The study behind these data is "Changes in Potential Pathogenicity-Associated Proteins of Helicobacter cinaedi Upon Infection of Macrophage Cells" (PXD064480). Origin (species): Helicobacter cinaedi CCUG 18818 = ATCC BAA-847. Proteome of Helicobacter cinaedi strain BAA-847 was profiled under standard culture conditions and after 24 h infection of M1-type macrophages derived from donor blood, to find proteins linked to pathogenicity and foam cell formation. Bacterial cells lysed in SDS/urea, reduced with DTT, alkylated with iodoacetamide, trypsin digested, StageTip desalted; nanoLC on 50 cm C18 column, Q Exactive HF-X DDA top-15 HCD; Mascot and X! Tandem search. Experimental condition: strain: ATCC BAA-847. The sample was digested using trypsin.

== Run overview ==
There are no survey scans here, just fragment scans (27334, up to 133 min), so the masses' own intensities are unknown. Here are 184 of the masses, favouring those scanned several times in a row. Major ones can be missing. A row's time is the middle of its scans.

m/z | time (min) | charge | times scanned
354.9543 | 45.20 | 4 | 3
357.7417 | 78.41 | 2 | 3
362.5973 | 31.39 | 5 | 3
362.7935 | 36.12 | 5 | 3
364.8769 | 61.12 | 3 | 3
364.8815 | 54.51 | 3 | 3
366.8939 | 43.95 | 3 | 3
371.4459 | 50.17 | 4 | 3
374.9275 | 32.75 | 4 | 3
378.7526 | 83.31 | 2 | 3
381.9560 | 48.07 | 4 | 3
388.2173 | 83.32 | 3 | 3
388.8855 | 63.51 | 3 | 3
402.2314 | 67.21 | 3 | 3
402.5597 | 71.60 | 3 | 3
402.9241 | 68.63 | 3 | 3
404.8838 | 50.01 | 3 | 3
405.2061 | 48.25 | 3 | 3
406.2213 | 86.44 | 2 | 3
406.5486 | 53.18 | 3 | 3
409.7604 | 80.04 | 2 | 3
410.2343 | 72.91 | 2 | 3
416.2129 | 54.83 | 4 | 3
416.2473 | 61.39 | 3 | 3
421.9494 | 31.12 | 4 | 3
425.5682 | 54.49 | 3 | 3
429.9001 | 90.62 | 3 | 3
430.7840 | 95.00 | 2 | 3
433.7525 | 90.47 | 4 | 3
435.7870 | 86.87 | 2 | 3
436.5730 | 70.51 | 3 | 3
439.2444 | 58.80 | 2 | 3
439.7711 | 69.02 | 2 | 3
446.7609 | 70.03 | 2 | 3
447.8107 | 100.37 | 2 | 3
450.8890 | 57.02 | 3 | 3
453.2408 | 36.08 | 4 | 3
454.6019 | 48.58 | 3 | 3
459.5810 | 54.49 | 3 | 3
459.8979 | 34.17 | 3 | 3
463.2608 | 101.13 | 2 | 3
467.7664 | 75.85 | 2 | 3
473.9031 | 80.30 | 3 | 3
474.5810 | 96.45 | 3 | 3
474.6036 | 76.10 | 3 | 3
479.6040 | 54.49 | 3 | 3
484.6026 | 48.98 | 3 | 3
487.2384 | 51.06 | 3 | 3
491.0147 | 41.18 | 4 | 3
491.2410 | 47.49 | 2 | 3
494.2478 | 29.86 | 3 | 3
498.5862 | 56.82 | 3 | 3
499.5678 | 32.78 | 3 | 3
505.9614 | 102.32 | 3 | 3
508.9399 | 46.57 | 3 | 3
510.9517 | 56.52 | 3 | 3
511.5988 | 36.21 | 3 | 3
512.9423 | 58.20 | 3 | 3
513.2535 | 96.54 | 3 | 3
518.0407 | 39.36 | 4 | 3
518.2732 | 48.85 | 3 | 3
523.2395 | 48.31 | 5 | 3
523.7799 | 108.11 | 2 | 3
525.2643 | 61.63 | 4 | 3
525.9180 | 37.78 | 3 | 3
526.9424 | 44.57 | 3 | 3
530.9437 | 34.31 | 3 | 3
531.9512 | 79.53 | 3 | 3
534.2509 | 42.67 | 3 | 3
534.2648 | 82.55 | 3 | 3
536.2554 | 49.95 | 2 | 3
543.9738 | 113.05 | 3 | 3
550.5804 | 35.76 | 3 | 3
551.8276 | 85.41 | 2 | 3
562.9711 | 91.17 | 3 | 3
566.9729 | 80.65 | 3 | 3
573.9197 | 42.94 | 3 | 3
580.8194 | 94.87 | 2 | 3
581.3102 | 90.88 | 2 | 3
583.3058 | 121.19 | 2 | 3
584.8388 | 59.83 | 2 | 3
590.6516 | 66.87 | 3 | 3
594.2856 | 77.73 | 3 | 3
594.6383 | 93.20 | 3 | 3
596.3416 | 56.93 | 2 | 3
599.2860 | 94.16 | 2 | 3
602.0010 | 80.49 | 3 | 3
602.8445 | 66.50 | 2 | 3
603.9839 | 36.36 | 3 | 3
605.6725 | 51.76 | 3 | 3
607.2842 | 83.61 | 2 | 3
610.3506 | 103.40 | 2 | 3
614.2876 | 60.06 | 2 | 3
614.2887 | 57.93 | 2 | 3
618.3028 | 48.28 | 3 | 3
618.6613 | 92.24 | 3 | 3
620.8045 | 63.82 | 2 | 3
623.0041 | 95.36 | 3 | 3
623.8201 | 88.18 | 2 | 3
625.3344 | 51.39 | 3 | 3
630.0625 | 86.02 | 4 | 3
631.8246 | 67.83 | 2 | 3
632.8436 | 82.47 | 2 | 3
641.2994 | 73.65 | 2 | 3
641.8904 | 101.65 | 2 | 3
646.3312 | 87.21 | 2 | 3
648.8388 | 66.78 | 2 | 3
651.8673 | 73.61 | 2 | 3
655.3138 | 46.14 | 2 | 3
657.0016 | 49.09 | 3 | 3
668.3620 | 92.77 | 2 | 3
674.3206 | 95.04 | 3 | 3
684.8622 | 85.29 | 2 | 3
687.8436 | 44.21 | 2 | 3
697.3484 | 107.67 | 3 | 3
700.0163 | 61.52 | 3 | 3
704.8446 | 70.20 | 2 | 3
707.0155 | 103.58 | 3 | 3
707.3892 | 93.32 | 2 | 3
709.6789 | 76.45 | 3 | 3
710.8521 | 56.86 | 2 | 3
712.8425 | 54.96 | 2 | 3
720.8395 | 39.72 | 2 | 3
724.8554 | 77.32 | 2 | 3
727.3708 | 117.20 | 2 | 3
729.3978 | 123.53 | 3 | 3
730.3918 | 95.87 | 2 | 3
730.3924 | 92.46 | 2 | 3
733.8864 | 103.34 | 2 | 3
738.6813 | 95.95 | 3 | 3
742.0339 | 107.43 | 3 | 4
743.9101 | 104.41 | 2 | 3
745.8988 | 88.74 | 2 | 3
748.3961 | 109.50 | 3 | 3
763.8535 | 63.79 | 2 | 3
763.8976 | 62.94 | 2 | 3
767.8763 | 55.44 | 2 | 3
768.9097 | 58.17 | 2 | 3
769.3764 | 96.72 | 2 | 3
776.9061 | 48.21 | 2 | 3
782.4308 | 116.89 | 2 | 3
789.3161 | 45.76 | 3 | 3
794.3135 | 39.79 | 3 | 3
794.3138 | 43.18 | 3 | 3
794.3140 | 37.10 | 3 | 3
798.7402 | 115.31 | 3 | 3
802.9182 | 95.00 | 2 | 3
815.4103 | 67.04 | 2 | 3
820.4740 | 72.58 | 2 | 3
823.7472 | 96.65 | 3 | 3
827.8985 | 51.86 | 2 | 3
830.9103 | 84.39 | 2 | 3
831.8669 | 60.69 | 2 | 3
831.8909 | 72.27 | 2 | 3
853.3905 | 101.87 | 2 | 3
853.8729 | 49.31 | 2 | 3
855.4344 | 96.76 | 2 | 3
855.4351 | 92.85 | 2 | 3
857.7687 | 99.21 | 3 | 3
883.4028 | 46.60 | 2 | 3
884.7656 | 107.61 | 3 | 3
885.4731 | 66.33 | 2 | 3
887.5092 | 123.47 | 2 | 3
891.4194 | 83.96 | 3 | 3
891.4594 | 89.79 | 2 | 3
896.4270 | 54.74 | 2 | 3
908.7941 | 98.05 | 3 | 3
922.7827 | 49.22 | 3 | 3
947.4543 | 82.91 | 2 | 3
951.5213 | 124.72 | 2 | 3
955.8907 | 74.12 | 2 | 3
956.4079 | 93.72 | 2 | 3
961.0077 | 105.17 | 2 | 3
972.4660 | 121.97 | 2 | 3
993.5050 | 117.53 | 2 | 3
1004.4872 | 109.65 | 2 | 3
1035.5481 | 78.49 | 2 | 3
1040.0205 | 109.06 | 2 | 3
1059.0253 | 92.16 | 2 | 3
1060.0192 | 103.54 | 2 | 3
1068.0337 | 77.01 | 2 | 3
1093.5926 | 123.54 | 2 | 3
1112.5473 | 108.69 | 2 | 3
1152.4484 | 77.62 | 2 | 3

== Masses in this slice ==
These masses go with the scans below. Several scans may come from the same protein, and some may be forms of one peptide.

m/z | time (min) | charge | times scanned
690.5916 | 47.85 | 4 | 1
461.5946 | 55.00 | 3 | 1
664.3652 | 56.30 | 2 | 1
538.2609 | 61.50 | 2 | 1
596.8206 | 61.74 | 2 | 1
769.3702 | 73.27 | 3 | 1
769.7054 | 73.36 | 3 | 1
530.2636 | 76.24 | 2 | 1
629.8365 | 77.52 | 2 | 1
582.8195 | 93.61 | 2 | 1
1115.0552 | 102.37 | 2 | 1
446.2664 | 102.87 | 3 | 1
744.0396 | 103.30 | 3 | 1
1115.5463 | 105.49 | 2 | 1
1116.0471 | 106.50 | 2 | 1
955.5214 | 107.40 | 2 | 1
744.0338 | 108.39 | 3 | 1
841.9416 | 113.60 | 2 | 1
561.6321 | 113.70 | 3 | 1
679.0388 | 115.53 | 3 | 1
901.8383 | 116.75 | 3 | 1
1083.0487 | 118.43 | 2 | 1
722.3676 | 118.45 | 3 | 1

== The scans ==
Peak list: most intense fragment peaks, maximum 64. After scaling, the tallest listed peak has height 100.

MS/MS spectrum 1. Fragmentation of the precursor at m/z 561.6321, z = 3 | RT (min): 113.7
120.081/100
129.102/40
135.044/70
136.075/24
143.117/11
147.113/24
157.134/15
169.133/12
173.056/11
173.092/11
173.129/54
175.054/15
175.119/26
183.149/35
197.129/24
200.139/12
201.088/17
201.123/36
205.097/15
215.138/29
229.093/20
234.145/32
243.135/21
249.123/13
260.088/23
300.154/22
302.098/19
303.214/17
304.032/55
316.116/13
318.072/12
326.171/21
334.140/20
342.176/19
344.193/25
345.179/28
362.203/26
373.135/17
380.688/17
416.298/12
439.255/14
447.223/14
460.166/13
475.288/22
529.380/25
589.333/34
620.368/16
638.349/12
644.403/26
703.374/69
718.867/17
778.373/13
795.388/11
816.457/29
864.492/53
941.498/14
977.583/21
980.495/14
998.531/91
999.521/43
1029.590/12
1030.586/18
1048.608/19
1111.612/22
Potential peptides:
  FGLEFTTALNNIQSK | 99%
Assignments: Imm-F at 120.081, y1-H2O at 129.102, y1 at 147.113, y3-NH3++ at 173.092, b2 at 205.097, y2 at 234.145, int(GLE) at 300.154, int(LNN) at 342.176, y3-H2O at 344.193, y3-NH3 at 345.179, y3 at 362.203, b4 at 447.223, y4 at 475.288, y5 at 589.333, y6 at 703.374, b7-H2O at 778.373, y7 at 816.457

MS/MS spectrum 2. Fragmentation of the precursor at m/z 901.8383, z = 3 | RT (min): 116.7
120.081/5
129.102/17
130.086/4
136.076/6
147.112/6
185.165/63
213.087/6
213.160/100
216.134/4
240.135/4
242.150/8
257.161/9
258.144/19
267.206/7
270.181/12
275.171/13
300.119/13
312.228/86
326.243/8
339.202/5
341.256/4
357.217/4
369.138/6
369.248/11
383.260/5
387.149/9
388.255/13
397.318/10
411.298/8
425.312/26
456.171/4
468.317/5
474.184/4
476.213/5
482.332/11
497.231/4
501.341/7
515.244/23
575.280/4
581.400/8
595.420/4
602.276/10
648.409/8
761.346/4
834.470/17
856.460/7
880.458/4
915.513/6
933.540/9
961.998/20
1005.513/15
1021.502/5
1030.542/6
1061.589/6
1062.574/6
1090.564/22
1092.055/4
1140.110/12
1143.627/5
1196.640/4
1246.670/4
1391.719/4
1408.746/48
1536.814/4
Potential peptides:
  VIVIVGLSPDSSKPSYQVGEFLLQK | 99%
Assignments: Imm-F at 120.081, y1-H2O at 129.102, y1-NH3 at 130.086, Imm-Y at 136.076, y1 at 147.112, a2 at 185.165, int(PD) at 213.087, b2 at 213.160, int(SK) at 216.134, int(LQ) at 242.150, y2-H2O at 257.161, y2-NH3 at 258.144, int(IVG) at 270.181, y2 at 275.171, int(SPD) at 300.119, b3 at 312.228, int(IVI) at 326.243, int(VIVG) at 369.248, int(SPDS) at 387.149, y3 at 388.255, a4 at 397.318, b4 at 425.312, int(PSYQ) at 476.213, y4 at 501.341, int(PDSSK) at 515.244, int(PSYQV) at 575.280, b6 at 581.400, y5 at 648.409, y7 at 834.470, y8 at 933.540, y17++ at 961.998, y18++ at 1005.513, y9 at 1061.589, y20++ at 1090.564, y22++ at 1196.640, y12-NH3 at 1391.719, y12 at 1408.746

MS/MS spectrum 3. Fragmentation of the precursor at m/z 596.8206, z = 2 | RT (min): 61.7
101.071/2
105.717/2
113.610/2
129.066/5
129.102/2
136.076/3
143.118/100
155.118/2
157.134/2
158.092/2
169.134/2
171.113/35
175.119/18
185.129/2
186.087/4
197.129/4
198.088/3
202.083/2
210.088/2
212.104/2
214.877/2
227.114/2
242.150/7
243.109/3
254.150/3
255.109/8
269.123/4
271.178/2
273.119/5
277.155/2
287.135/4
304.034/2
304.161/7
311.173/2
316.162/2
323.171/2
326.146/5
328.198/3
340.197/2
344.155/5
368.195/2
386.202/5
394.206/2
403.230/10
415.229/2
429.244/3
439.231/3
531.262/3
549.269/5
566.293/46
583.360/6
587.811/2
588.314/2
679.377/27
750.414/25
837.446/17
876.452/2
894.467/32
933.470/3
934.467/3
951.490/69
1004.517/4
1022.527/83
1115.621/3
Potential peptides:
  GIAGGSAIYVER | 99%
Assignments: int(AG-CO) at 101.071, int(AG) at 129.066, Imm-Y at 136.076, a2 at 143.118, int(IA-CO) at 157.134, y1-NH3 at 158.092, b2 at 171.113, y1 at 175.119, int(IA) at 185.129, int(AGG) at 186.087, int(GGS) at 202.083, b3 at 242.150, int(AGGS) at 273.119, int(IY) at 277.155, y2-NH3 at 287.135, y2 at 304.161, y3-NH3 at 386.202, y3 at 403.230, y4-NH3 at 549.269, y4 at 566.293, parent-H2O++ at 587.811, parent-H2O++ isotope at 588.314, y5 at 679.377, y6 at 750.414, y7 at 837.446, y8-H2O at 876.452, y8 at 894.467, y9-H2O at 933.470, y9-NH3 at 934.467, y9 at 951.490, y10-H2O at 1004.517, y10 at 1022.527

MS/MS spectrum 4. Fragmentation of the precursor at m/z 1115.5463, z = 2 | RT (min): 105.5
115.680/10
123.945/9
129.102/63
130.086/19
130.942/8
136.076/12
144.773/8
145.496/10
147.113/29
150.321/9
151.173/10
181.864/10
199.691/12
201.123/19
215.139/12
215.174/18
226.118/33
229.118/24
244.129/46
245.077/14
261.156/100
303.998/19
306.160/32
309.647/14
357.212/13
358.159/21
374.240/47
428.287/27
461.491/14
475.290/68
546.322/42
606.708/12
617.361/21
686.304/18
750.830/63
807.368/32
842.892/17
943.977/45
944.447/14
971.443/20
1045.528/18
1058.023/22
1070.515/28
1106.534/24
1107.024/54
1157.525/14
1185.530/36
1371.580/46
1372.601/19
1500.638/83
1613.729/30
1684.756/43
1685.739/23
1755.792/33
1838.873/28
Potential peptides:
  DIDELNDRVDAN(+0.98)ELAATLNK | 98%
Assignments: y1-H2O at 129.102, y1-NH3 at 130.086, y1 at 147.113, a2 at 201.123, int(TL) at 215.139, b2 at 229.118, y2-NH3 at 244.129, int(DE) at 245.077, y2 at 261.156, y3-NH3 at 357.212, int(IDE) at 358.159, y3 at 374.240, y4 at 475.290, y5 at 546.322, y6 at 617.361, b12++ at 686.304, b13++ at 750.830, b14++ at 807.368, b15++ at 842.892, y17++ at 943.977, b8 at 971.443, y19++ at 1058.023, b9 at 1070.515, parent-H2O++ at 1106.534, parent-NH3++ at 1107.024, b10 at 1185.530, b12 at 1371.580, b13 at 1500.638, b14 at 1613.729, b15 at 1684.756, b16 at 1755.792, b17-H2O at 1838.873

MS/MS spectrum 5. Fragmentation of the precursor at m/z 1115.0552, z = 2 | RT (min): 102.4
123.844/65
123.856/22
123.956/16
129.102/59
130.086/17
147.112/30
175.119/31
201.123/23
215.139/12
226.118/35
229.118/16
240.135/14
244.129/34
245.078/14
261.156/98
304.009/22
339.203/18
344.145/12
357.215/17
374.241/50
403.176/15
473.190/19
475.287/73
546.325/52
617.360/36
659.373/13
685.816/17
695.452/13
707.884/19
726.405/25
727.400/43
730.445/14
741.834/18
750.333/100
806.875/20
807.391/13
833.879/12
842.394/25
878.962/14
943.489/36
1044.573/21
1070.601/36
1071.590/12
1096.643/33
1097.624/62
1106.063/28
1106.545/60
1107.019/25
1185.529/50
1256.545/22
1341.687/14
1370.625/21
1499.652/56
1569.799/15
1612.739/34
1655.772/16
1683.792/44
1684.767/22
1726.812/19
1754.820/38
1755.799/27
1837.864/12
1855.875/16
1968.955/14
Relative to scan 4, this peptide measures about 0.98 Da lighter. Recurring here: that scan's b2, b10, y1, y2, y3, y4, y5 and y6. Moved by the same mass, divided by the ion's charge: scan 4's b12 to 1370.625, b12++ to 685.816, b13 to 1499.652, b13++ to 750.333, b14 to 1612.739.
Potential peptides:
  DIDELNDRVDANELAATLNK | 99%
Assignments: y1-H2O at 129.102, y1-NH3 at 130.086, y1 at 147.112, a2 at 201.123, int(TL) at 215.139, b2 at 229.118, y2-NH3 at 244.129, int(DE) at 245.078, y2 at 261.156, b3 at 344.145, y3-NH3 at 357.215, y3 at 374.241, b4 at 473.190, y4 at 475.287, y5 at 546.325, y6 at 617.360, b12++ at 685.816, y13++ at 707.884, y7 at 730.445, b13++ at 750.333, b14++ at 806.875, b15-NH3++ at 833.879, b15++ at 842.394, y16++ at 878.962, y17++ at 943.489, y10 at 1044.573, parent-H2O++ at 1106.063, parent-NH3++ at 1106.545, b10 at 1185.529, b12 at 1370.625, b13 at 1499.652, b14 at 1612.739, b15 at 1683.792, b16 at 1754.820, b17-H2O at 1837.864, b17 at 1855.875, b18 at 1968.955

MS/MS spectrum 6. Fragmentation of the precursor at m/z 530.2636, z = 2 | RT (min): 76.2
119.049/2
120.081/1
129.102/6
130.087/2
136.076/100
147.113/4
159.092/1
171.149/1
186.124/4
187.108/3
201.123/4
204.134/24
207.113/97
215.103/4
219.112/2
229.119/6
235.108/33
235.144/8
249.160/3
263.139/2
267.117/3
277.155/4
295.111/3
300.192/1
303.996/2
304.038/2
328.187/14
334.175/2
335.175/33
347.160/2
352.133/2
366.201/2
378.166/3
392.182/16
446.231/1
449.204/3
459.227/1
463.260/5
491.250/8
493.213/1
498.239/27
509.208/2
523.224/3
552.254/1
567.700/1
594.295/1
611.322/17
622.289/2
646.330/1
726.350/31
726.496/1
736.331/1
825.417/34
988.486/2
Potential peptides:
  AYVDIYMGK | 99%
Assignments: y1-H2O at 129.102, y1-NH3 at 130.087, Imm-Y at 136.076, y1 at 147.113, y2-H2O at 186.124, y2-NH3 at 187.108, int(DI-CO) at 201.123, y2 at 204.134, a2 at 207.113, int(VD) at 215.103, int(DI) at 229.119, b2 at 235.108, int(YV-CO) at 235.144, int(IY-CO) at 249.160, int(YV) at 263.139, int(YM-CO) at 267.117, int(IY) at 277.155, int(YM) at 295.111, int(VDI) at 328.187, b3 at 334.175, y3 at 335.175, int(YMG) at 352.133, int(YVD) at 378.166, int(DIY) at 392.182, b4 at 449.204, int(YVDI) at 491.250, y4 at 498.239, int(DIYM) at 523.224, y5-NH3 at 594.295, y5 at 611.322, y6 at 726.350, y7 at 825.417, y8 at 988.486

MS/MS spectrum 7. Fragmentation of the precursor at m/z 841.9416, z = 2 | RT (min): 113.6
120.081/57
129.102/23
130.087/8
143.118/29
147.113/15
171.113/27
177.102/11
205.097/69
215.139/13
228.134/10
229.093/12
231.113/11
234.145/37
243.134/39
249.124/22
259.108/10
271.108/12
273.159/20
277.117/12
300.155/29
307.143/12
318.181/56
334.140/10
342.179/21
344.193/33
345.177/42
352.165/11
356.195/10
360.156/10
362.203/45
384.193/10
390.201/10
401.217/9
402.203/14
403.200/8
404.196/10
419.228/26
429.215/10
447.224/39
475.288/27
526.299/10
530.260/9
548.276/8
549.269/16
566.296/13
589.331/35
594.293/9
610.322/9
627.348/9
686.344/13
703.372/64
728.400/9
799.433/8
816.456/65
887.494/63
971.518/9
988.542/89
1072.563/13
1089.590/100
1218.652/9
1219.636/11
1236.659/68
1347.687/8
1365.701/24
Same neutral mass as scan 1, at another charge and at about the same time. Shared peaks include that scan's b4, y1, y2, y3, y4, y5, y6 and y7.
Potential peptides:
  FGLEFTTALNNIQSK | 99%
Assignments: Imm-F at 120.081, y1-H2O at 129.102, y1-NH3 at 130.087, int(GL-CO) at 143.118, y1 at 147.113, int(GL) at 171.113, a2 at 177.102, b2 at 205.097, int(LE-CO) at 215.139, int(LN) at 228.134, int(NN) at 229.093, int(FT-H2O) at 231.113, y2 at 234.145, int(LE) at 243.134, int(FT) at 249.124, int(EF-H2O) at 259.108, int(EF) at 277.117, int(GLE) at 300.155, b3 at 318.181, int(LNN) at 342.179, y3-H2O at 344.193, y3-NH3 at 345.177, int(NIQ) at 356.195, y3 at 362.203, int(LEF) at 390.201, a4 at 419.228, b4-H2O at 429.215, b4 at 447.224, y4 at 475.288, a5 at 566.296, y5 at 589.331, b5 at 594.293, y11-NH3++ at 610.322, y6-NH3 at 686.344, y6 at 703.372, y7-NH3 at 799.433, y7 at 816.456, y8 at 887.494, y9-NH3 at 971.518, y9 at 988.542, y10-NH3 at 1072.563, y10 at 1089.590, y11-H2O at 1218.652, y11-NH3 at 1219.636, y11 at 1236.659, y12-H2O at 1347.687, y12 at 1365.701

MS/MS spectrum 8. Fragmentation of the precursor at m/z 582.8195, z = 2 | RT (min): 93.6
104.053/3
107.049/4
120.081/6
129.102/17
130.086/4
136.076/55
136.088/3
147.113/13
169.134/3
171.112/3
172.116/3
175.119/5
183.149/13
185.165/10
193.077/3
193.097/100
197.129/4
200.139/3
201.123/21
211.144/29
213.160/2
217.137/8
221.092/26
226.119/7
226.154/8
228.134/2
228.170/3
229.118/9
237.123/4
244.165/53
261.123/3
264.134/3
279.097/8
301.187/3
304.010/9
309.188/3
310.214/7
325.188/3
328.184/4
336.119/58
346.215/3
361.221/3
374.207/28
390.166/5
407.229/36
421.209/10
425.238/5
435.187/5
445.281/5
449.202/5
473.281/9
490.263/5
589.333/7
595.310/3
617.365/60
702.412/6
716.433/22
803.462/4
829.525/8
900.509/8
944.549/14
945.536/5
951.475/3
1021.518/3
Potential peptides:
  GYDIVPIYPK | 99%
Assignments: y1-H2O at 129.102, y1-NH3 at 130.086, Imm-Y at 136.076, y1 at 147.113, int(VP-CO) at 169.134, int(PI-CO) at 183.149, int(IV-CO) at 185.165, a2 at 193.097, int(VP) at 197.129, int(DI-CO) at 201.123, int(PI) at 211.144, int(IV) at 213.160, b2 at 221.092, y2-H2O at 226.154, int(DI) at 229.118, y2 at 244.165, int(YP) at 261.123, int(YD) at 279.097, y5++ at 309.188, int(IVP) at 310.214, int(DIV) at 328.184, b3 at 336.119, int(PIY) at 374.207, y3 at 407.229, a4 at 421.209, int(DIVP) at 425.238, b4 at 449.202, y5 at 617.365, y6 at 716.433, y7 at 829.525, y8 at 944.549

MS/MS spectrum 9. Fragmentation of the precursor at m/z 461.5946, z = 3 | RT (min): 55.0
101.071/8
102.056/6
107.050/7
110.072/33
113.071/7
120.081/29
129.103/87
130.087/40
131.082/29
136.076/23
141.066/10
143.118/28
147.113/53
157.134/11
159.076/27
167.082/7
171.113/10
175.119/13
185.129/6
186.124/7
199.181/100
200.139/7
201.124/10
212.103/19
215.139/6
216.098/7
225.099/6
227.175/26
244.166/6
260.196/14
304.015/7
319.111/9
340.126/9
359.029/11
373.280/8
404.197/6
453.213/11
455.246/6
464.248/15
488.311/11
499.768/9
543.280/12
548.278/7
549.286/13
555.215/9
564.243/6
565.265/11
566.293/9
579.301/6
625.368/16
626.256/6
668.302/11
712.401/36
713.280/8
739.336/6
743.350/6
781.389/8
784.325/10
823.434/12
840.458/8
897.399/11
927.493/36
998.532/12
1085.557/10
Potential peptides:
  LLASASQSHDLLK | 99%
Assignments: Imm-Q at 101.071, Imm-H at 110.072, y1-H2O at 129.103, y1-NH3 at 130.087, int(AS-CO) at 131.082, int(AS-H2O) at 141.066, y1 at 147.113, int(LA-CO) at 157.134, int(AS) at 159.076, int(LA) at 185.129, a2 at 199.181, int(SQ) at 216.098, int(SH) at 225.099, b2 at 227.175, y2 at 260.196, int(SHD) at 340.126, y3 at 373.280, int(SHDL) at 453.213, y8-H2O++ at 455.246, y8++ at 464.248, y4 at 488.311, y9++ at 499.768, y10++ at 543.280, y5 at 625.368, y6 at 712.401, y7-NH3 at 823.434, y7 at 840.458, y8 at 927.493, y9 at 998.532, y10 at 1085.557

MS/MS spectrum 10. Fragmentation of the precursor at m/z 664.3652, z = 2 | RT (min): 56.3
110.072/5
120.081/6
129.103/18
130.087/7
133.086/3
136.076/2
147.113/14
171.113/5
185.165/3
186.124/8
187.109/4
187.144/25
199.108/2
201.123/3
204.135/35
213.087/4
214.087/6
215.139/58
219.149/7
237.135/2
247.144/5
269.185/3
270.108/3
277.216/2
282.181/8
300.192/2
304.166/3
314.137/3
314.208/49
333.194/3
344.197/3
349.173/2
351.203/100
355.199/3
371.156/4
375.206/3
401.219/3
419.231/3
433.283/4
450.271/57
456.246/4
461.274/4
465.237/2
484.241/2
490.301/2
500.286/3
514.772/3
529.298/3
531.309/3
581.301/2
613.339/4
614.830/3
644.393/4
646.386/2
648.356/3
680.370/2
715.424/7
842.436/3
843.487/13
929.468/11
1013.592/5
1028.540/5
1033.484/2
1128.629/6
Potential peptides:
  VSLVSGHSVLSDK | 90%
Assignments: Imm-H at 110.072, y1-H2O at 129.103, y1-NH3 at 130.087, y1 at 147.113, b2 at 187.109, b3-H2O at 282.181, b3 at 300.192, y3 at 349.173, y9++ at 465.237, y10++ at 514.772, y12++ at 614.830, y6 at 648.356, b7 at 680.370, y8 at 842.436, y9 at 929.468, y10 at 1028.540

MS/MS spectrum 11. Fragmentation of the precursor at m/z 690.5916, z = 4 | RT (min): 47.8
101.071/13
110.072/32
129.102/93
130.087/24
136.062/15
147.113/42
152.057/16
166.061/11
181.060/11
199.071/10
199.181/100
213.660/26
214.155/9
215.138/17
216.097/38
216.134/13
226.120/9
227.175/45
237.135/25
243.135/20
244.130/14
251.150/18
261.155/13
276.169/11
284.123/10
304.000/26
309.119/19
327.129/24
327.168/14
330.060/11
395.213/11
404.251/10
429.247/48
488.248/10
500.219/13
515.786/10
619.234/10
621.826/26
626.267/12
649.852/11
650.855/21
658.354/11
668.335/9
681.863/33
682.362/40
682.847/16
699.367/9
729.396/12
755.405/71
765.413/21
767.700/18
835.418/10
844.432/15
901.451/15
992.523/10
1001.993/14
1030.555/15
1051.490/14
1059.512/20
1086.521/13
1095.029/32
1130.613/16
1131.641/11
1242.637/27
Potential peptides:
  ILESQADSNNTESKPDFKPTQPANK | 99%
Assignments: Imm-Q at 101.071, y1-H2O at 129.102, y1-NH3 at 130.087, y1 at 147.113, a2 at 199.181, int(LE-CO) at 215.138, int(SQ) at 216.097, int(SK) at 216.134, int(QP) at 226.120, b2 at 227.175, int(LE) at 243.135, y2-NH3 at 244.130, y2 at 261.155, int(FK) at 276.169, int(PTQ) at 327.168, y4 at 429.247, int(KPDF) at 488.248, y9++ at 515.786, y11++ at 621.826, y6 at 658.354, y18+++ at 668.335, y13++ at 729.396, y7 at 755.405, y15-H2O++ at 835.418, y15++ at 844.432, y16++ at 901.451, y18++ at 1001.993, y9 at 1030.555, b19++ at 1051.490, y19++ at 1059.512, y20-NH3++ at 1086.521, y20++ at 1095.029, y11 at 1242.637

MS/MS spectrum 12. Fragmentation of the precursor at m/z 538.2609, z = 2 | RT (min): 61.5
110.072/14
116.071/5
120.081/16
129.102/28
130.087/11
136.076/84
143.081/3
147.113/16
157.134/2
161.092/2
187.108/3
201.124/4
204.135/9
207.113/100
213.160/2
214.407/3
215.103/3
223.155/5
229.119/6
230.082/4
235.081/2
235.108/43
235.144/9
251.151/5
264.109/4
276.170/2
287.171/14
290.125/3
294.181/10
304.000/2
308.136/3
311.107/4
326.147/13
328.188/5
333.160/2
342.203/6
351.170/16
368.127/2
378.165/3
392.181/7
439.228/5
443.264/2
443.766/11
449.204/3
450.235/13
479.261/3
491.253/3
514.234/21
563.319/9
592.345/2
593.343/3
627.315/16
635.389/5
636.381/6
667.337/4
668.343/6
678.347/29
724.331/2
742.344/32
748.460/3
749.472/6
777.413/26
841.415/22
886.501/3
Compared with scan 6, the neutral mass is about 15.99 Da heavier. The peaks in common include scan 6's b2, b4, y1 and y2. Shifted by that mass: that scan's y3 to 351.170, y4 to 514.234, y5 to 627.315, y6 to 742.344, y7 to 841.415.
Potential peptides:
  AYVDIYM(+15.99)GK | 99%
Assignments: y1-H2O at 129.102, y1-NH3 at 130.087, Imm-Y at 136.076, y1 at 147.113, y2-NH3 at 187.108, int(DI-CO) at 201.124, y2 at 204.135, a2 at 207.113, int(VD) at 215.103, int(DI) at 229.119, b2 at 235.108, y3-CH4SO at 287.171, int(YM(+15.99)) at 311.107, int(VDI) at 328.188, y3-H2O at 333.160, y3 at 351.170, int(YM(+15.99)G) at 368.127, int(YVD) at 378.165, int(DIY) at 392.181, b4 at 449.204, y4-CH4SO at 450.235, int(YVDI) at 491.253, y4 at 514.234, y5-CH4SO at 563.319, y5 at 627.315, y6-CH4SO at 678.347, y6-H2O at 724.331, y6 at 742.344, y7-CH4SO at 777.413, y7 at 841.415
Further peaks fit a co-eluting peptide: STHIVEIFK, 2+, precursor 537.30. Ions: y2 at 294.181, b3 at 326.147, b4 at 439.228, b6 at 667.337, y6 at 748.460

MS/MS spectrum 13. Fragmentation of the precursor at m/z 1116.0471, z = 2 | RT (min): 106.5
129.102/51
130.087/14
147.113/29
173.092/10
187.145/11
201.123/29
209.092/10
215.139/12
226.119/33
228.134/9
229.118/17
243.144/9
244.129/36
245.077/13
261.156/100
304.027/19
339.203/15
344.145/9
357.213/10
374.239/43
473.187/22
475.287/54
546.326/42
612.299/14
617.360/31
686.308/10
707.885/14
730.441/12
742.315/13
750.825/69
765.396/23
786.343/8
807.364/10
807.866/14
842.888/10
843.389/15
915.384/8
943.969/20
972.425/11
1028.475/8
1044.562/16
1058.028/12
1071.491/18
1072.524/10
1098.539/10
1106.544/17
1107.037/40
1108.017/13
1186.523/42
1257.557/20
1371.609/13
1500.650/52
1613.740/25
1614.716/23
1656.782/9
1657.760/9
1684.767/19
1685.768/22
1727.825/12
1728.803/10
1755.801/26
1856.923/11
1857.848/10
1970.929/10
Potential peptides:
  DIDELN(+0.98)DRVDANELAATLNK as its M+1 isotope | 90%
Assignments: y1-H2O at 129.102, y1-NH3 at 130.087, y1 at 147.113, int(AT) at 173.092, int(TL-CO) at 187.145, a2 at 201.123, int(TL) at 215.139, int(LN) at 228.134, b2 at 229.118, y2-H2O at 243.144, y2-NH3 at 244.129, int(DE) at 245.077, y2 at 261.156, b3 at 344.145, y3-NH3 at 357.213, y3 at 374.239, b4 at 473.187, y4 at 475.287, y5 at 546.326, y6 at 617.360, b12++ at 686.308, y13++ at 707.885, y7 at 730.441, b13-NH3++ at 742.315, b13++ at 750.825, y14++ at 765.396, b14++ at 807.364, b14++ isotope at 807.866, b15++ at 842.888, b15++ isotope at 843.389, y17++ at 943.969, b8 at 972.425, y10 at 1044.562, y19++ at 1058.028, b9 at 1071.491, parent-H2O++ at 1106.544, parent-NH3++ at 1107.037, b10 at 1186.523, b11 at 1257.557, b12 at 1371.609, b13 at 1500.650, b14 at 1613.740, b15 at 1684.767, b15 isotope at 1685.768, b16 at 1755.801

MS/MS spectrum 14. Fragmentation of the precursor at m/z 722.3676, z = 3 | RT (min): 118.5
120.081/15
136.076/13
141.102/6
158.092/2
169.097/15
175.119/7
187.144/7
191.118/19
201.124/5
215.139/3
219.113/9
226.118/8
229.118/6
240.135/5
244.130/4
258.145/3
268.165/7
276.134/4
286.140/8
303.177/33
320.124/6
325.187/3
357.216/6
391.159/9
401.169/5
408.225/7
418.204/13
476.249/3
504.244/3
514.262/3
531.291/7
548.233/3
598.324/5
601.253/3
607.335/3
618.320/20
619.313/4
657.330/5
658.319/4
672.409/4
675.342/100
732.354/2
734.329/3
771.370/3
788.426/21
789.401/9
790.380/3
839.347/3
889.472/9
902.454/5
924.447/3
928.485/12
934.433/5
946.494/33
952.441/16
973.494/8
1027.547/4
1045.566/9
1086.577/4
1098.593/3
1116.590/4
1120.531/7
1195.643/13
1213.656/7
Potential peptides:
  AFGDIDLGYPAVGTIGSLDAGR | 99%
Assignments: Imm-F at 120.081, Imm-Y at 136.076, int(PA-CO) at 141.102, y1-NH3 at 158.092, int(PA) at 169.097, y1 at 175.119, int(TI-CO) at 187.144, a2 at 191.118, int(SL) at 201.124, int(TI) at 215.139, b2 at 219.113, int(DI) at 229.118, int(VGT-H2O) at 240.135, int(VGT) at 258.145, int(PAV) at 268.165, b3 at 276.134, int(GDI) at 286.140, y3 at 303.177, int(FGD) at 320.124, int(PAVG) at 325.187, b4 at 391.159, int(GDID) at 401.169, y4 at 418.204, a5 at 476.249, b5 at 504.244, y5-NH3 at 514.262, y5 at 531.291, y13-H2O++ at 598.324, y13++ at 607.335, y6 at 618.320, y7-H2O at 657.330, y7-NH3 at 658.319, y7 at 675.342, b7 at 732.354, b8-H2O at 771.370, y8 at 788.426, y9 at 889.472, a9 at 924.447, y10-H2O at 928.485, b9-H2O at 934.433, y10 at 946.494, b9 at 952.441, y11-H2O at 1027.547, y11 at 1045.566, y12-H2O at 1098.593, y12 at 1116.590, b11 at 1120.531, y13-H2O at 1195.643, y13 at 1213.656

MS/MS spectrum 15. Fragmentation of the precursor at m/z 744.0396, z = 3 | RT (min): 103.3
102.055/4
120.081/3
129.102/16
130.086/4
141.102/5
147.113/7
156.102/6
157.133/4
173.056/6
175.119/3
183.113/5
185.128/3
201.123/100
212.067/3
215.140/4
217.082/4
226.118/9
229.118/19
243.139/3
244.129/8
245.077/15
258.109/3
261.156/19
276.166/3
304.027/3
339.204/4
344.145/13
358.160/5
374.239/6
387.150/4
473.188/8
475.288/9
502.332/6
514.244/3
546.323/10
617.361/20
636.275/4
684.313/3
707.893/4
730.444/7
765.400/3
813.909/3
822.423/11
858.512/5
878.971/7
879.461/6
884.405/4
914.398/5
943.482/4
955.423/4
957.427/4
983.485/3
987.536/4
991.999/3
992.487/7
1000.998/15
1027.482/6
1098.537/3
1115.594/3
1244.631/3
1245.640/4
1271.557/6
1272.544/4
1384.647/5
Potential peptides:
  DIDELNDRVDANELAATLNK as its M+1 isotope | 99%
Assignments: Imm-E at 102.055, y1-H2O at 129.102, y1-NH3 at 130.086, y1 at 147.113, int(LA-CO) at 157.133, int(LA) at 185.128, a2 at 201.123, int(TL) at 215.140, int(DE-CO) at 217.082, b2 at 229.118, y2-NH3 at 244.129, int(DE) at 245.077, y2 at 261.156, b3 at 344.145, int(IDE) at 358.160, y3 at 374.239, b4 at 473.188, y4 at 475.288, y5 at 546.323, y6 at 617.361, y13++ at 707.893, y7 at 730.444, y14++ at 765.400, y15-NH3++ at 813.909, y15++ at 822.423, y16++ at 878.971, y17++ at 943.482, y18-H2O++ at 991.999, y18-NH3++ at 992.487, y18++ at 1000.998

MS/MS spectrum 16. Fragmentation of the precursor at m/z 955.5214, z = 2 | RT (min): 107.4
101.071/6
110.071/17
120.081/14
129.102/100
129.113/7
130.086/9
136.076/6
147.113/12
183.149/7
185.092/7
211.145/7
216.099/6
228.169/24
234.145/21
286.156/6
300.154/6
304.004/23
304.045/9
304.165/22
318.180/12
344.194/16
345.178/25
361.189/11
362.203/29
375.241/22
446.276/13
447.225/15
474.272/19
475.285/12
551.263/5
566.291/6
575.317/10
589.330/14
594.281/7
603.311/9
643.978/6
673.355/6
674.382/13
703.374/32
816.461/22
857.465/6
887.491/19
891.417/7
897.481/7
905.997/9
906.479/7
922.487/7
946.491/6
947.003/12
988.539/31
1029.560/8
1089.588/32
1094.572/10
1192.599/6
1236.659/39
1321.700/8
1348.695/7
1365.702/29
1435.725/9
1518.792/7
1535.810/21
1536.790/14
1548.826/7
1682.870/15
Compared with scan 1, this peptide measures about 227.15 Da heavier. The peaks in common include that scan's y1, y2, y3, y4, y5, y6 and y7. Moved by the same mass: that scan's b4 to 674.382 (b6 here).
Potential peptides:
  VKFGLEFTTALNNIQSK | 99%
Assignments: Imm-Q at 101.071, Imm-F at 120.081, y1-H2O at 129.102, y1-NH3 at 130.086, y1 at 147.113, b2-NH3 at 211.145, int(QS) at 216.099, b2 at 228.169, y2 at 234.145, int(GLE) at 300.154, int(FGL) at 318.180, y3-H2O at 344.194, y3-NH3 at 345.178, y3 at 362.203, b3 at 375.241, int(KFGL) at 446.276, int(FGLE) at 447.225, y4 at 475.285, y5 at 589.330, b6 at 674.382, y6 at 703.374, y7 at 816.461, y8 at 887.491, y16-NH3++ at 897.481, y16++ at 905.997, b8 at 922.487, parent-NH3++ at 947.003, y9 at 988.539, y10 at 1089.588, b10 at 1094.572, y11 at 1236.659, b12 at 1321.700, y12-NH3 at 1348.695, y12 at 1365.702, y14-NH3 at 1518.792, y14 at 1535.810, b14 at 1548.826, y15 at 1682.870

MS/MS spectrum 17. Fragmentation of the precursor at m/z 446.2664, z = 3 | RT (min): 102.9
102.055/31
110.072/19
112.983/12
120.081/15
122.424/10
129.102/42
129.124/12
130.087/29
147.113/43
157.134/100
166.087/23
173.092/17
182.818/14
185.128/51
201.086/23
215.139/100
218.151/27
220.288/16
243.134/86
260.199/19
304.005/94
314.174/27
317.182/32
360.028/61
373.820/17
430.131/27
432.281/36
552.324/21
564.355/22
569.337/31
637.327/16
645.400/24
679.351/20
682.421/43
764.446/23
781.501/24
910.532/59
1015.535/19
Potential peptides:
  LEALEVLHTLAK | 99%
Assignments: Imm-E at 102.055, Imm-H at 110.072, y1-H2O at 129.102, y1-NH3 at 130.087, y1 at 147.113, int(AL-CO) at 157.134, int(EA-CO) at 173.092, int(AL) at 185.128, int(EA) at 201.086, a2 at 215.139, y2 at 218.151, b2 at 243.134, b3 at 314.174, y4 at 432.281, y5-NH3 at 552.324, y5 at 569.337, y6 at 682.421, y7 at 781.501, y8 at 910.532

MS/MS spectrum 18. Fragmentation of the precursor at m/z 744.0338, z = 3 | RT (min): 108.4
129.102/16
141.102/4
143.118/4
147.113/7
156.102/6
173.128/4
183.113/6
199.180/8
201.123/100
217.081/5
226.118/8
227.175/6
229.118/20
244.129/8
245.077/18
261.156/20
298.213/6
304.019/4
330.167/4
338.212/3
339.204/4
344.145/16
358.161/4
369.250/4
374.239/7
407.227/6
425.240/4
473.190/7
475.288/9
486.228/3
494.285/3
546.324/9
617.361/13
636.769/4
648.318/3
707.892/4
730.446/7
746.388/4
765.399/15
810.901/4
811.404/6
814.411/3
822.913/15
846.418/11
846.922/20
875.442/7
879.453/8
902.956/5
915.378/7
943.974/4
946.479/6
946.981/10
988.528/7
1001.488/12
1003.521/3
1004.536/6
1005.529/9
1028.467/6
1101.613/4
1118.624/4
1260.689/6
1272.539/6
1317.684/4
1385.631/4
Same neutral mass as scan 4, in a different charge state, but 3 min later. A modification may sit on another residue here, which would move the fragments between the two sites. The peaks in common include scan 4's b2, y1, y2, y3, y4, y5, y6 and y17++.
Potential peptides:
  DIDELN(+0.98)DRVDANELAATLNK | 90%
  DIDELNDRVDAN(+0.98)ELAATLNK | 5%
The peaks do not settle the modification site.
Assignments (top candidate): y1-H2O at 129.102, y1 at 147.113, a2 at 201.123, int(DE-CO) at 217.081, b2 at 229.118, y2-NH3 at 244.129, int(DE) at 245.077, y2 at 261.156, b3 at 344.145, int(IDE) at 358.161, y3 at 374.239, b4 at 473.190, y4 at 475.288, int(N(+0.98)DRV) at 486.228, y5 at 546.324, y6 at 617.361, y13++ at 707.892, y7 at 730.446, y14++ at 765.399, y15++ at 822.913, y16++ at 879.453, y17++ at 943.974, y18++ at 1001.488

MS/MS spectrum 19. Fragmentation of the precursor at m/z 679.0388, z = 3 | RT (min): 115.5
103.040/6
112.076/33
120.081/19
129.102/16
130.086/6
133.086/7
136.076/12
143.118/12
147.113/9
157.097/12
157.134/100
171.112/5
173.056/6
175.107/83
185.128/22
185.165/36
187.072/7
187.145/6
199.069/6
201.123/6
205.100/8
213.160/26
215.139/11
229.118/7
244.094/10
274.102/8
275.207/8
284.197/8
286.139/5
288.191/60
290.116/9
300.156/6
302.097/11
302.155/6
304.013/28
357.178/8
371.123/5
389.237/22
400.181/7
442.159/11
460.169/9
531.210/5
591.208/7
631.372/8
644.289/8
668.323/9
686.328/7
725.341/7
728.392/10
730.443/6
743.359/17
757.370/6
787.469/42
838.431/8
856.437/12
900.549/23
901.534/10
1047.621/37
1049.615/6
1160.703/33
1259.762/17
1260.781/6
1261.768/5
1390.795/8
Potential peptides: none found

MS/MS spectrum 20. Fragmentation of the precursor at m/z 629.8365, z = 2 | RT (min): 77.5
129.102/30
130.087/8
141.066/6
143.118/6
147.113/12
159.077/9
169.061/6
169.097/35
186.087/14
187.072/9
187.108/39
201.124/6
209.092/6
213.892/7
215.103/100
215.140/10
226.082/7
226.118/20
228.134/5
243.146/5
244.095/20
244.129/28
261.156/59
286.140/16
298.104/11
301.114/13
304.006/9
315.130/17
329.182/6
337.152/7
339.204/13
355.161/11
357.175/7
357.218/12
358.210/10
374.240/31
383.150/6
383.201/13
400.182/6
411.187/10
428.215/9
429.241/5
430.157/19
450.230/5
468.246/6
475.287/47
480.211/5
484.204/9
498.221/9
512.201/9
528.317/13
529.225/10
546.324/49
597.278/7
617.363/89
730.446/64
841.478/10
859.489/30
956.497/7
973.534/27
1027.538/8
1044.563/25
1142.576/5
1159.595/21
Against scan 5, this peptide measures about 970.44 Da lighter. Recurring here: scan 5's y1, y2, y3, y4, y5, y6, y7 and y10. Moved by the same mass: that scan's b12 to 400.182 (b4 here), b13 to 529.225 (b5 here).
Potential peptides:
  VDANELAATLNK | 99%
Assignments: y1-H2O at 129.102, y1-NH3 at 130.087, y1 at 147.113, int(DA-CO) at 159.077, int(AN) at 186.087, int(DA) at 187.072, a2 at 187.108, b2 at 215.103, int(TL) at 215.140, int(NE-H2O) at 226.082, int(LN) at 228.134, y2-H2O at 243.146, int(NE) at 244.095, y2-NH3 at 244.129, y2 at 261.156, b3 at 286.140, int(DAN) at 301.114, int(ANE) at 315.130, int(TLN) at 329.182, int(NEL) at 357.175, y3 at 374.240, b4 at 400.182, int(ANEL) at 428.215, int(DANE) at 430.157, y4 at 475.287, b5-NH3 at 512.201, y5-H2O at 528.317, b5 at 529.225, y5 at 546.324, y6 at 617.363, y7 at 730.446, y8-H2O at 841.478, y8 at 859.489, y9-NH3 at 956.497, y9 at 973.534, y10-NH3 at 1027.538, y10 at 1044.563, y11-NH3 at 1142.576, y11 at 1159.595

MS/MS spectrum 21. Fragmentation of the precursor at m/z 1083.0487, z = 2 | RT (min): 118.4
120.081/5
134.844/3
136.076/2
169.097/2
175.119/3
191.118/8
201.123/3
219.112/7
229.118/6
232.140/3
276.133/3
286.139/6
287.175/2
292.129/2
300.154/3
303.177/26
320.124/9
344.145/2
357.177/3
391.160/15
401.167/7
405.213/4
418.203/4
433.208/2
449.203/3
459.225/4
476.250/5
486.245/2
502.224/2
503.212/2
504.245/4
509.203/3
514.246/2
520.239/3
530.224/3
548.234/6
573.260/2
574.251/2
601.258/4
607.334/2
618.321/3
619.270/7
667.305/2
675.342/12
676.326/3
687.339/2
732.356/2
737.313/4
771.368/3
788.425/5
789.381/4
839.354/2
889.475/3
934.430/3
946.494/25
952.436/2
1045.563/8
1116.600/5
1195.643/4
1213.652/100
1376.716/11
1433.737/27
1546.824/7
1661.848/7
Same neutral mass as scan 14, in a different charge state and at about the same time. Shared peaks include scan 14's y7, y8, y9, y10, y11, y12, y13 and y13++.
Potential peptides:
  AFGDIDLGYPAVGTIGSLDAGR | 99%
Assignments: Imm-F at 120.081, Imm-Y at 136.076, int(PA) at 169.097, y1 at 175.119, a2 at 191.118, int(SL) at 201.123, b2 at 219.112, int(DI) at 229.118, y2 at 232.140, b3 at 276.133, int(GDI) at 286.139, int(LDA) at 300.154, y3 at 303.177, int(FGD) at 320.124, int(DID) at 344.145, int(LDAG) at 357.177, b4 at 391.160, int(GDID) at 401.167, y4 at 418.203, int(FGDI) at 433.208, int(DLGY) at 449.203, a5 at 476.250, b5 at 504.245, b6-H2O at 601.258, y13++ at 607.334, y6 at 618.321, b6 at 619.270, y7 at 675.342, b7 at 732.356, b8-H2O at 771.368, y8 at 788.425, b8 at 789.381, y9 at 889.475, b9-H2O at 934.430, y10 at 946.494, b9 at 952.436, y11 at 1045.563, y12 at 1116.600, y13-H2O at 1195.643, y13 at 1213.652, y14 at 1376.716, y15 at 1433.737, y16 at 1546.824, y17 at 1661.848

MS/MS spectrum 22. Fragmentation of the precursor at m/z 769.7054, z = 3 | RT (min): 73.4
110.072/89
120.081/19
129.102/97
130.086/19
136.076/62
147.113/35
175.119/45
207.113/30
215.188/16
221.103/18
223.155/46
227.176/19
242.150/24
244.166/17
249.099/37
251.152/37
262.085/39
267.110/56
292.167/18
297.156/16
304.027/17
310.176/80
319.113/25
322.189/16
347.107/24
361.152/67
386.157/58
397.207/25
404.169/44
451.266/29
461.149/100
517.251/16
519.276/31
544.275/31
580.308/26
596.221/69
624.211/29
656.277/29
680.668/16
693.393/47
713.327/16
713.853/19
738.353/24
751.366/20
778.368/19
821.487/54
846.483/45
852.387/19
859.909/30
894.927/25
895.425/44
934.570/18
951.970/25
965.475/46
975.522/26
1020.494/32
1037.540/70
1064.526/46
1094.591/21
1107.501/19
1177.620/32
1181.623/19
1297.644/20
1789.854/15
Potential peptides:
  EHHIAYEEDSC(+57.02)IKLEYLR as its M+2 isotope | 99%
Assignments: Imm-H at 110.072, Imm-Y at 136.076, y1 at 175.119, b2-H2O at 249.099, b2 at 267.110, int(HIA) at 322.189, int(SC(+57.02)I) at 361.152, b3-H2O at 386.157, b3 at 404.169, y3 at 451.266, int(EEDS) at 461.149, b4 at 517.251, y4 at 580.308, y5 at 693.393, y6 at 821.487, y14++ at 894.927, y14++ isotope at 895.425, y7 at 934.570, y9 at 1181.623

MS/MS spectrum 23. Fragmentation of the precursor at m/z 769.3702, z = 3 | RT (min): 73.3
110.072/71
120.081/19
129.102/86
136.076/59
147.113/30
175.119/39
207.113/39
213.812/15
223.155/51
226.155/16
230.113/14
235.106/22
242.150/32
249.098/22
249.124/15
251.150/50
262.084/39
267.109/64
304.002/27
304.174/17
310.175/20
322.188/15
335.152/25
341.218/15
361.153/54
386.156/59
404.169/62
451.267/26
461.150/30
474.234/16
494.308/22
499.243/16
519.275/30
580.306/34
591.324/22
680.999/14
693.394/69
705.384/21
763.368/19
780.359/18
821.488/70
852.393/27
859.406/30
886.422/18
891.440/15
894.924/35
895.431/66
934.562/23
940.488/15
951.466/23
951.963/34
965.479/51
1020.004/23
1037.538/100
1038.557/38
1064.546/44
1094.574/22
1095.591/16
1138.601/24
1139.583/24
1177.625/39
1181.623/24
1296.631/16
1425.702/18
Potential peptides:
  EHHIAYEEDSC(+57.02)IKLEYLR as its M+1 isotope | 99%
Assignments: Imm-H at 110.072, Imm-Y at 136.076, y1 at 175.119, b2-H2O at 249.098, b2 at 267.109, int(HIA) at 322.188, int(SC(+57.02)I) at 361.153, b3-H2O at 386.156, b3 at 404.169, y3 at 451.267, int(EEDS) at 461.150, b4-H2O at 499.243, y4 at 580.306, y9++ at 591.324, y5 at 693.394, parent-NH3+++ at 763.368, y6 at 821.488, y13++ at 859.406, y14-NH3++ at 886.422, y14++ at 894.924, y14++ isotope at 895.431, y7 at 934.562, y15++ at 951.466, y15++ isotope at 951.963, y16++ at 1020.004, y9 at 1181.623, y11 at 1425.702

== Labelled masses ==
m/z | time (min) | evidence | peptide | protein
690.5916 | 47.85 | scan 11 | ILESQADSNNTESKPDFKPTQPANK | Thiamine pyrophosphate enzyme TPP-binding domain-containing protein (A0AAI8MM56)
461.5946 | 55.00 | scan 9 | LLASASQSHDLLK | Thiamine pyrophosphate enzyme TPP-binding domain-containing protein (A0AAI8MM56)
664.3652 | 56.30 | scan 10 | VSLVSGHSVLSDK | Thiamine pyrophosphate enzyme TPP-binding domain-containing protein (A0AAI8MM56)
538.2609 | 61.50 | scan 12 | AYVDIYM(+15.99)GK | 50 kDa outer membrane protein (A0ABN0BB14)
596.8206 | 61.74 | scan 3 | GIAGGSAIYVER | 50 kDa outer membrane protein (A0ABN0BB14)
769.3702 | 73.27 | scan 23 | EHHIAYEEDSC(+57.02)IKLEYLR as its M+1 isotope | CoA binding domain protein (A0AAI8QGG0)
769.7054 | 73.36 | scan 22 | EHHIAYEEDSC(+57.02)IKLEYLR as its M+2 isotope | CoA binding domain protein (A0AAI8QGG0)
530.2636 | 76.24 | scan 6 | AYVDIYMGK | 50 kDa outer membrane protein (A0ABN0BB14)
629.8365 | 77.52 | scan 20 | VDANELAATLNK | 50 kDa outer membrane protein (A0ABN0BB14)
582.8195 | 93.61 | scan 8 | GYDIVPIYPK | CoA binding domain protein (A0AAI8QGG0)
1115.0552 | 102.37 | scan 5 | DIDELNDRVDANELAATLNK | 50 kDa outer membrane protein (A0ABN0BB14)
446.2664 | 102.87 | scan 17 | LEALEVLHTLAK | Thiamine pyrophosphate enzyme TPP-binding domain-containing protein (A0AAI8MM56)
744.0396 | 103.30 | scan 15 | DIDELNDRVDANELAATLNK as its M+1 isotope | 50 kDa outer membrane protein (A0ABN0BB14)
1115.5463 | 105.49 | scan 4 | DIDELNDRVDAN(+0.98)ELAATLNK | 50 kDa outer membrane protein (A0ABN0BB14)
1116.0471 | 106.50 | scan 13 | DIDELN(+0.98)DRVDANELAATLNK as its M+1 isotope | 50 kDa outer membrane protein (A0ABN0BB14)
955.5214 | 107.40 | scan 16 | VKFGLEFTTALNNIQSK | 50 kDa outer membrane protein (A0ABN0BB14)
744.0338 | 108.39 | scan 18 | DIDELN(+0.98)DRVDANELAATLNK (site uncertain) | 50 kDa outer membrane protein (A0ABN0BB14)
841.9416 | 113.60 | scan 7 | FGLEFTTALNNIQSK | 50 kDa outer membrane protein (A0ABN0BB14)
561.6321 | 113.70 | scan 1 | FGLEFTTALNNIQSK | 50 kDa outer membrane protein (A0ABN0BB14)
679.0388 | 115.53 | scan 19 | unassigned | -
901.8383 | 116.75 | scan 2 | VIVIVGLSPDSSKPSYQVGEFLLQK | CoA binding domain protein (A0AAI8QGG0)
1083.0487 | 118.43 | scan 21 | AFGDIDLGYPAVGTIGSLDAGR | 50 kDa outer membrane protein (A0ABN0BB14)
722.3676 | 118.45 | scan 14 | AFGDIDLGYPAVGTIGSLDAGR | 50 kDa outer membrane protein (A0ABN0BB14)

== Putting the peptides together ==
- Scans 1, 3, 4, 5, 6, 7, 12, 13, 14, 15, 16, 18, 20 and 21: 7 peptides of 50 kDa outer membrane protein (HCCG_01314, A0ABN0BB14). These scans cover residues 32-68 and 107-149 of its 459 residues.
- Scans 2, 8, 22 and 23: 3 peptides of CoA binding domain protein (HCBAA847_0463, A0AAI8QGG0). These scans cover residues 17-51 and 130-147 of its 151 residues.
- Scans 9, 10, 11 and 17: 4 peptides of Thiamine pyrophosphate enzyme TPP-binding domain-containing protein (HCBAA847_0916, A0AAI8MM56). These scans cover residues 294-306, 319-331, 405-429 and 434-445 of its 735 residues.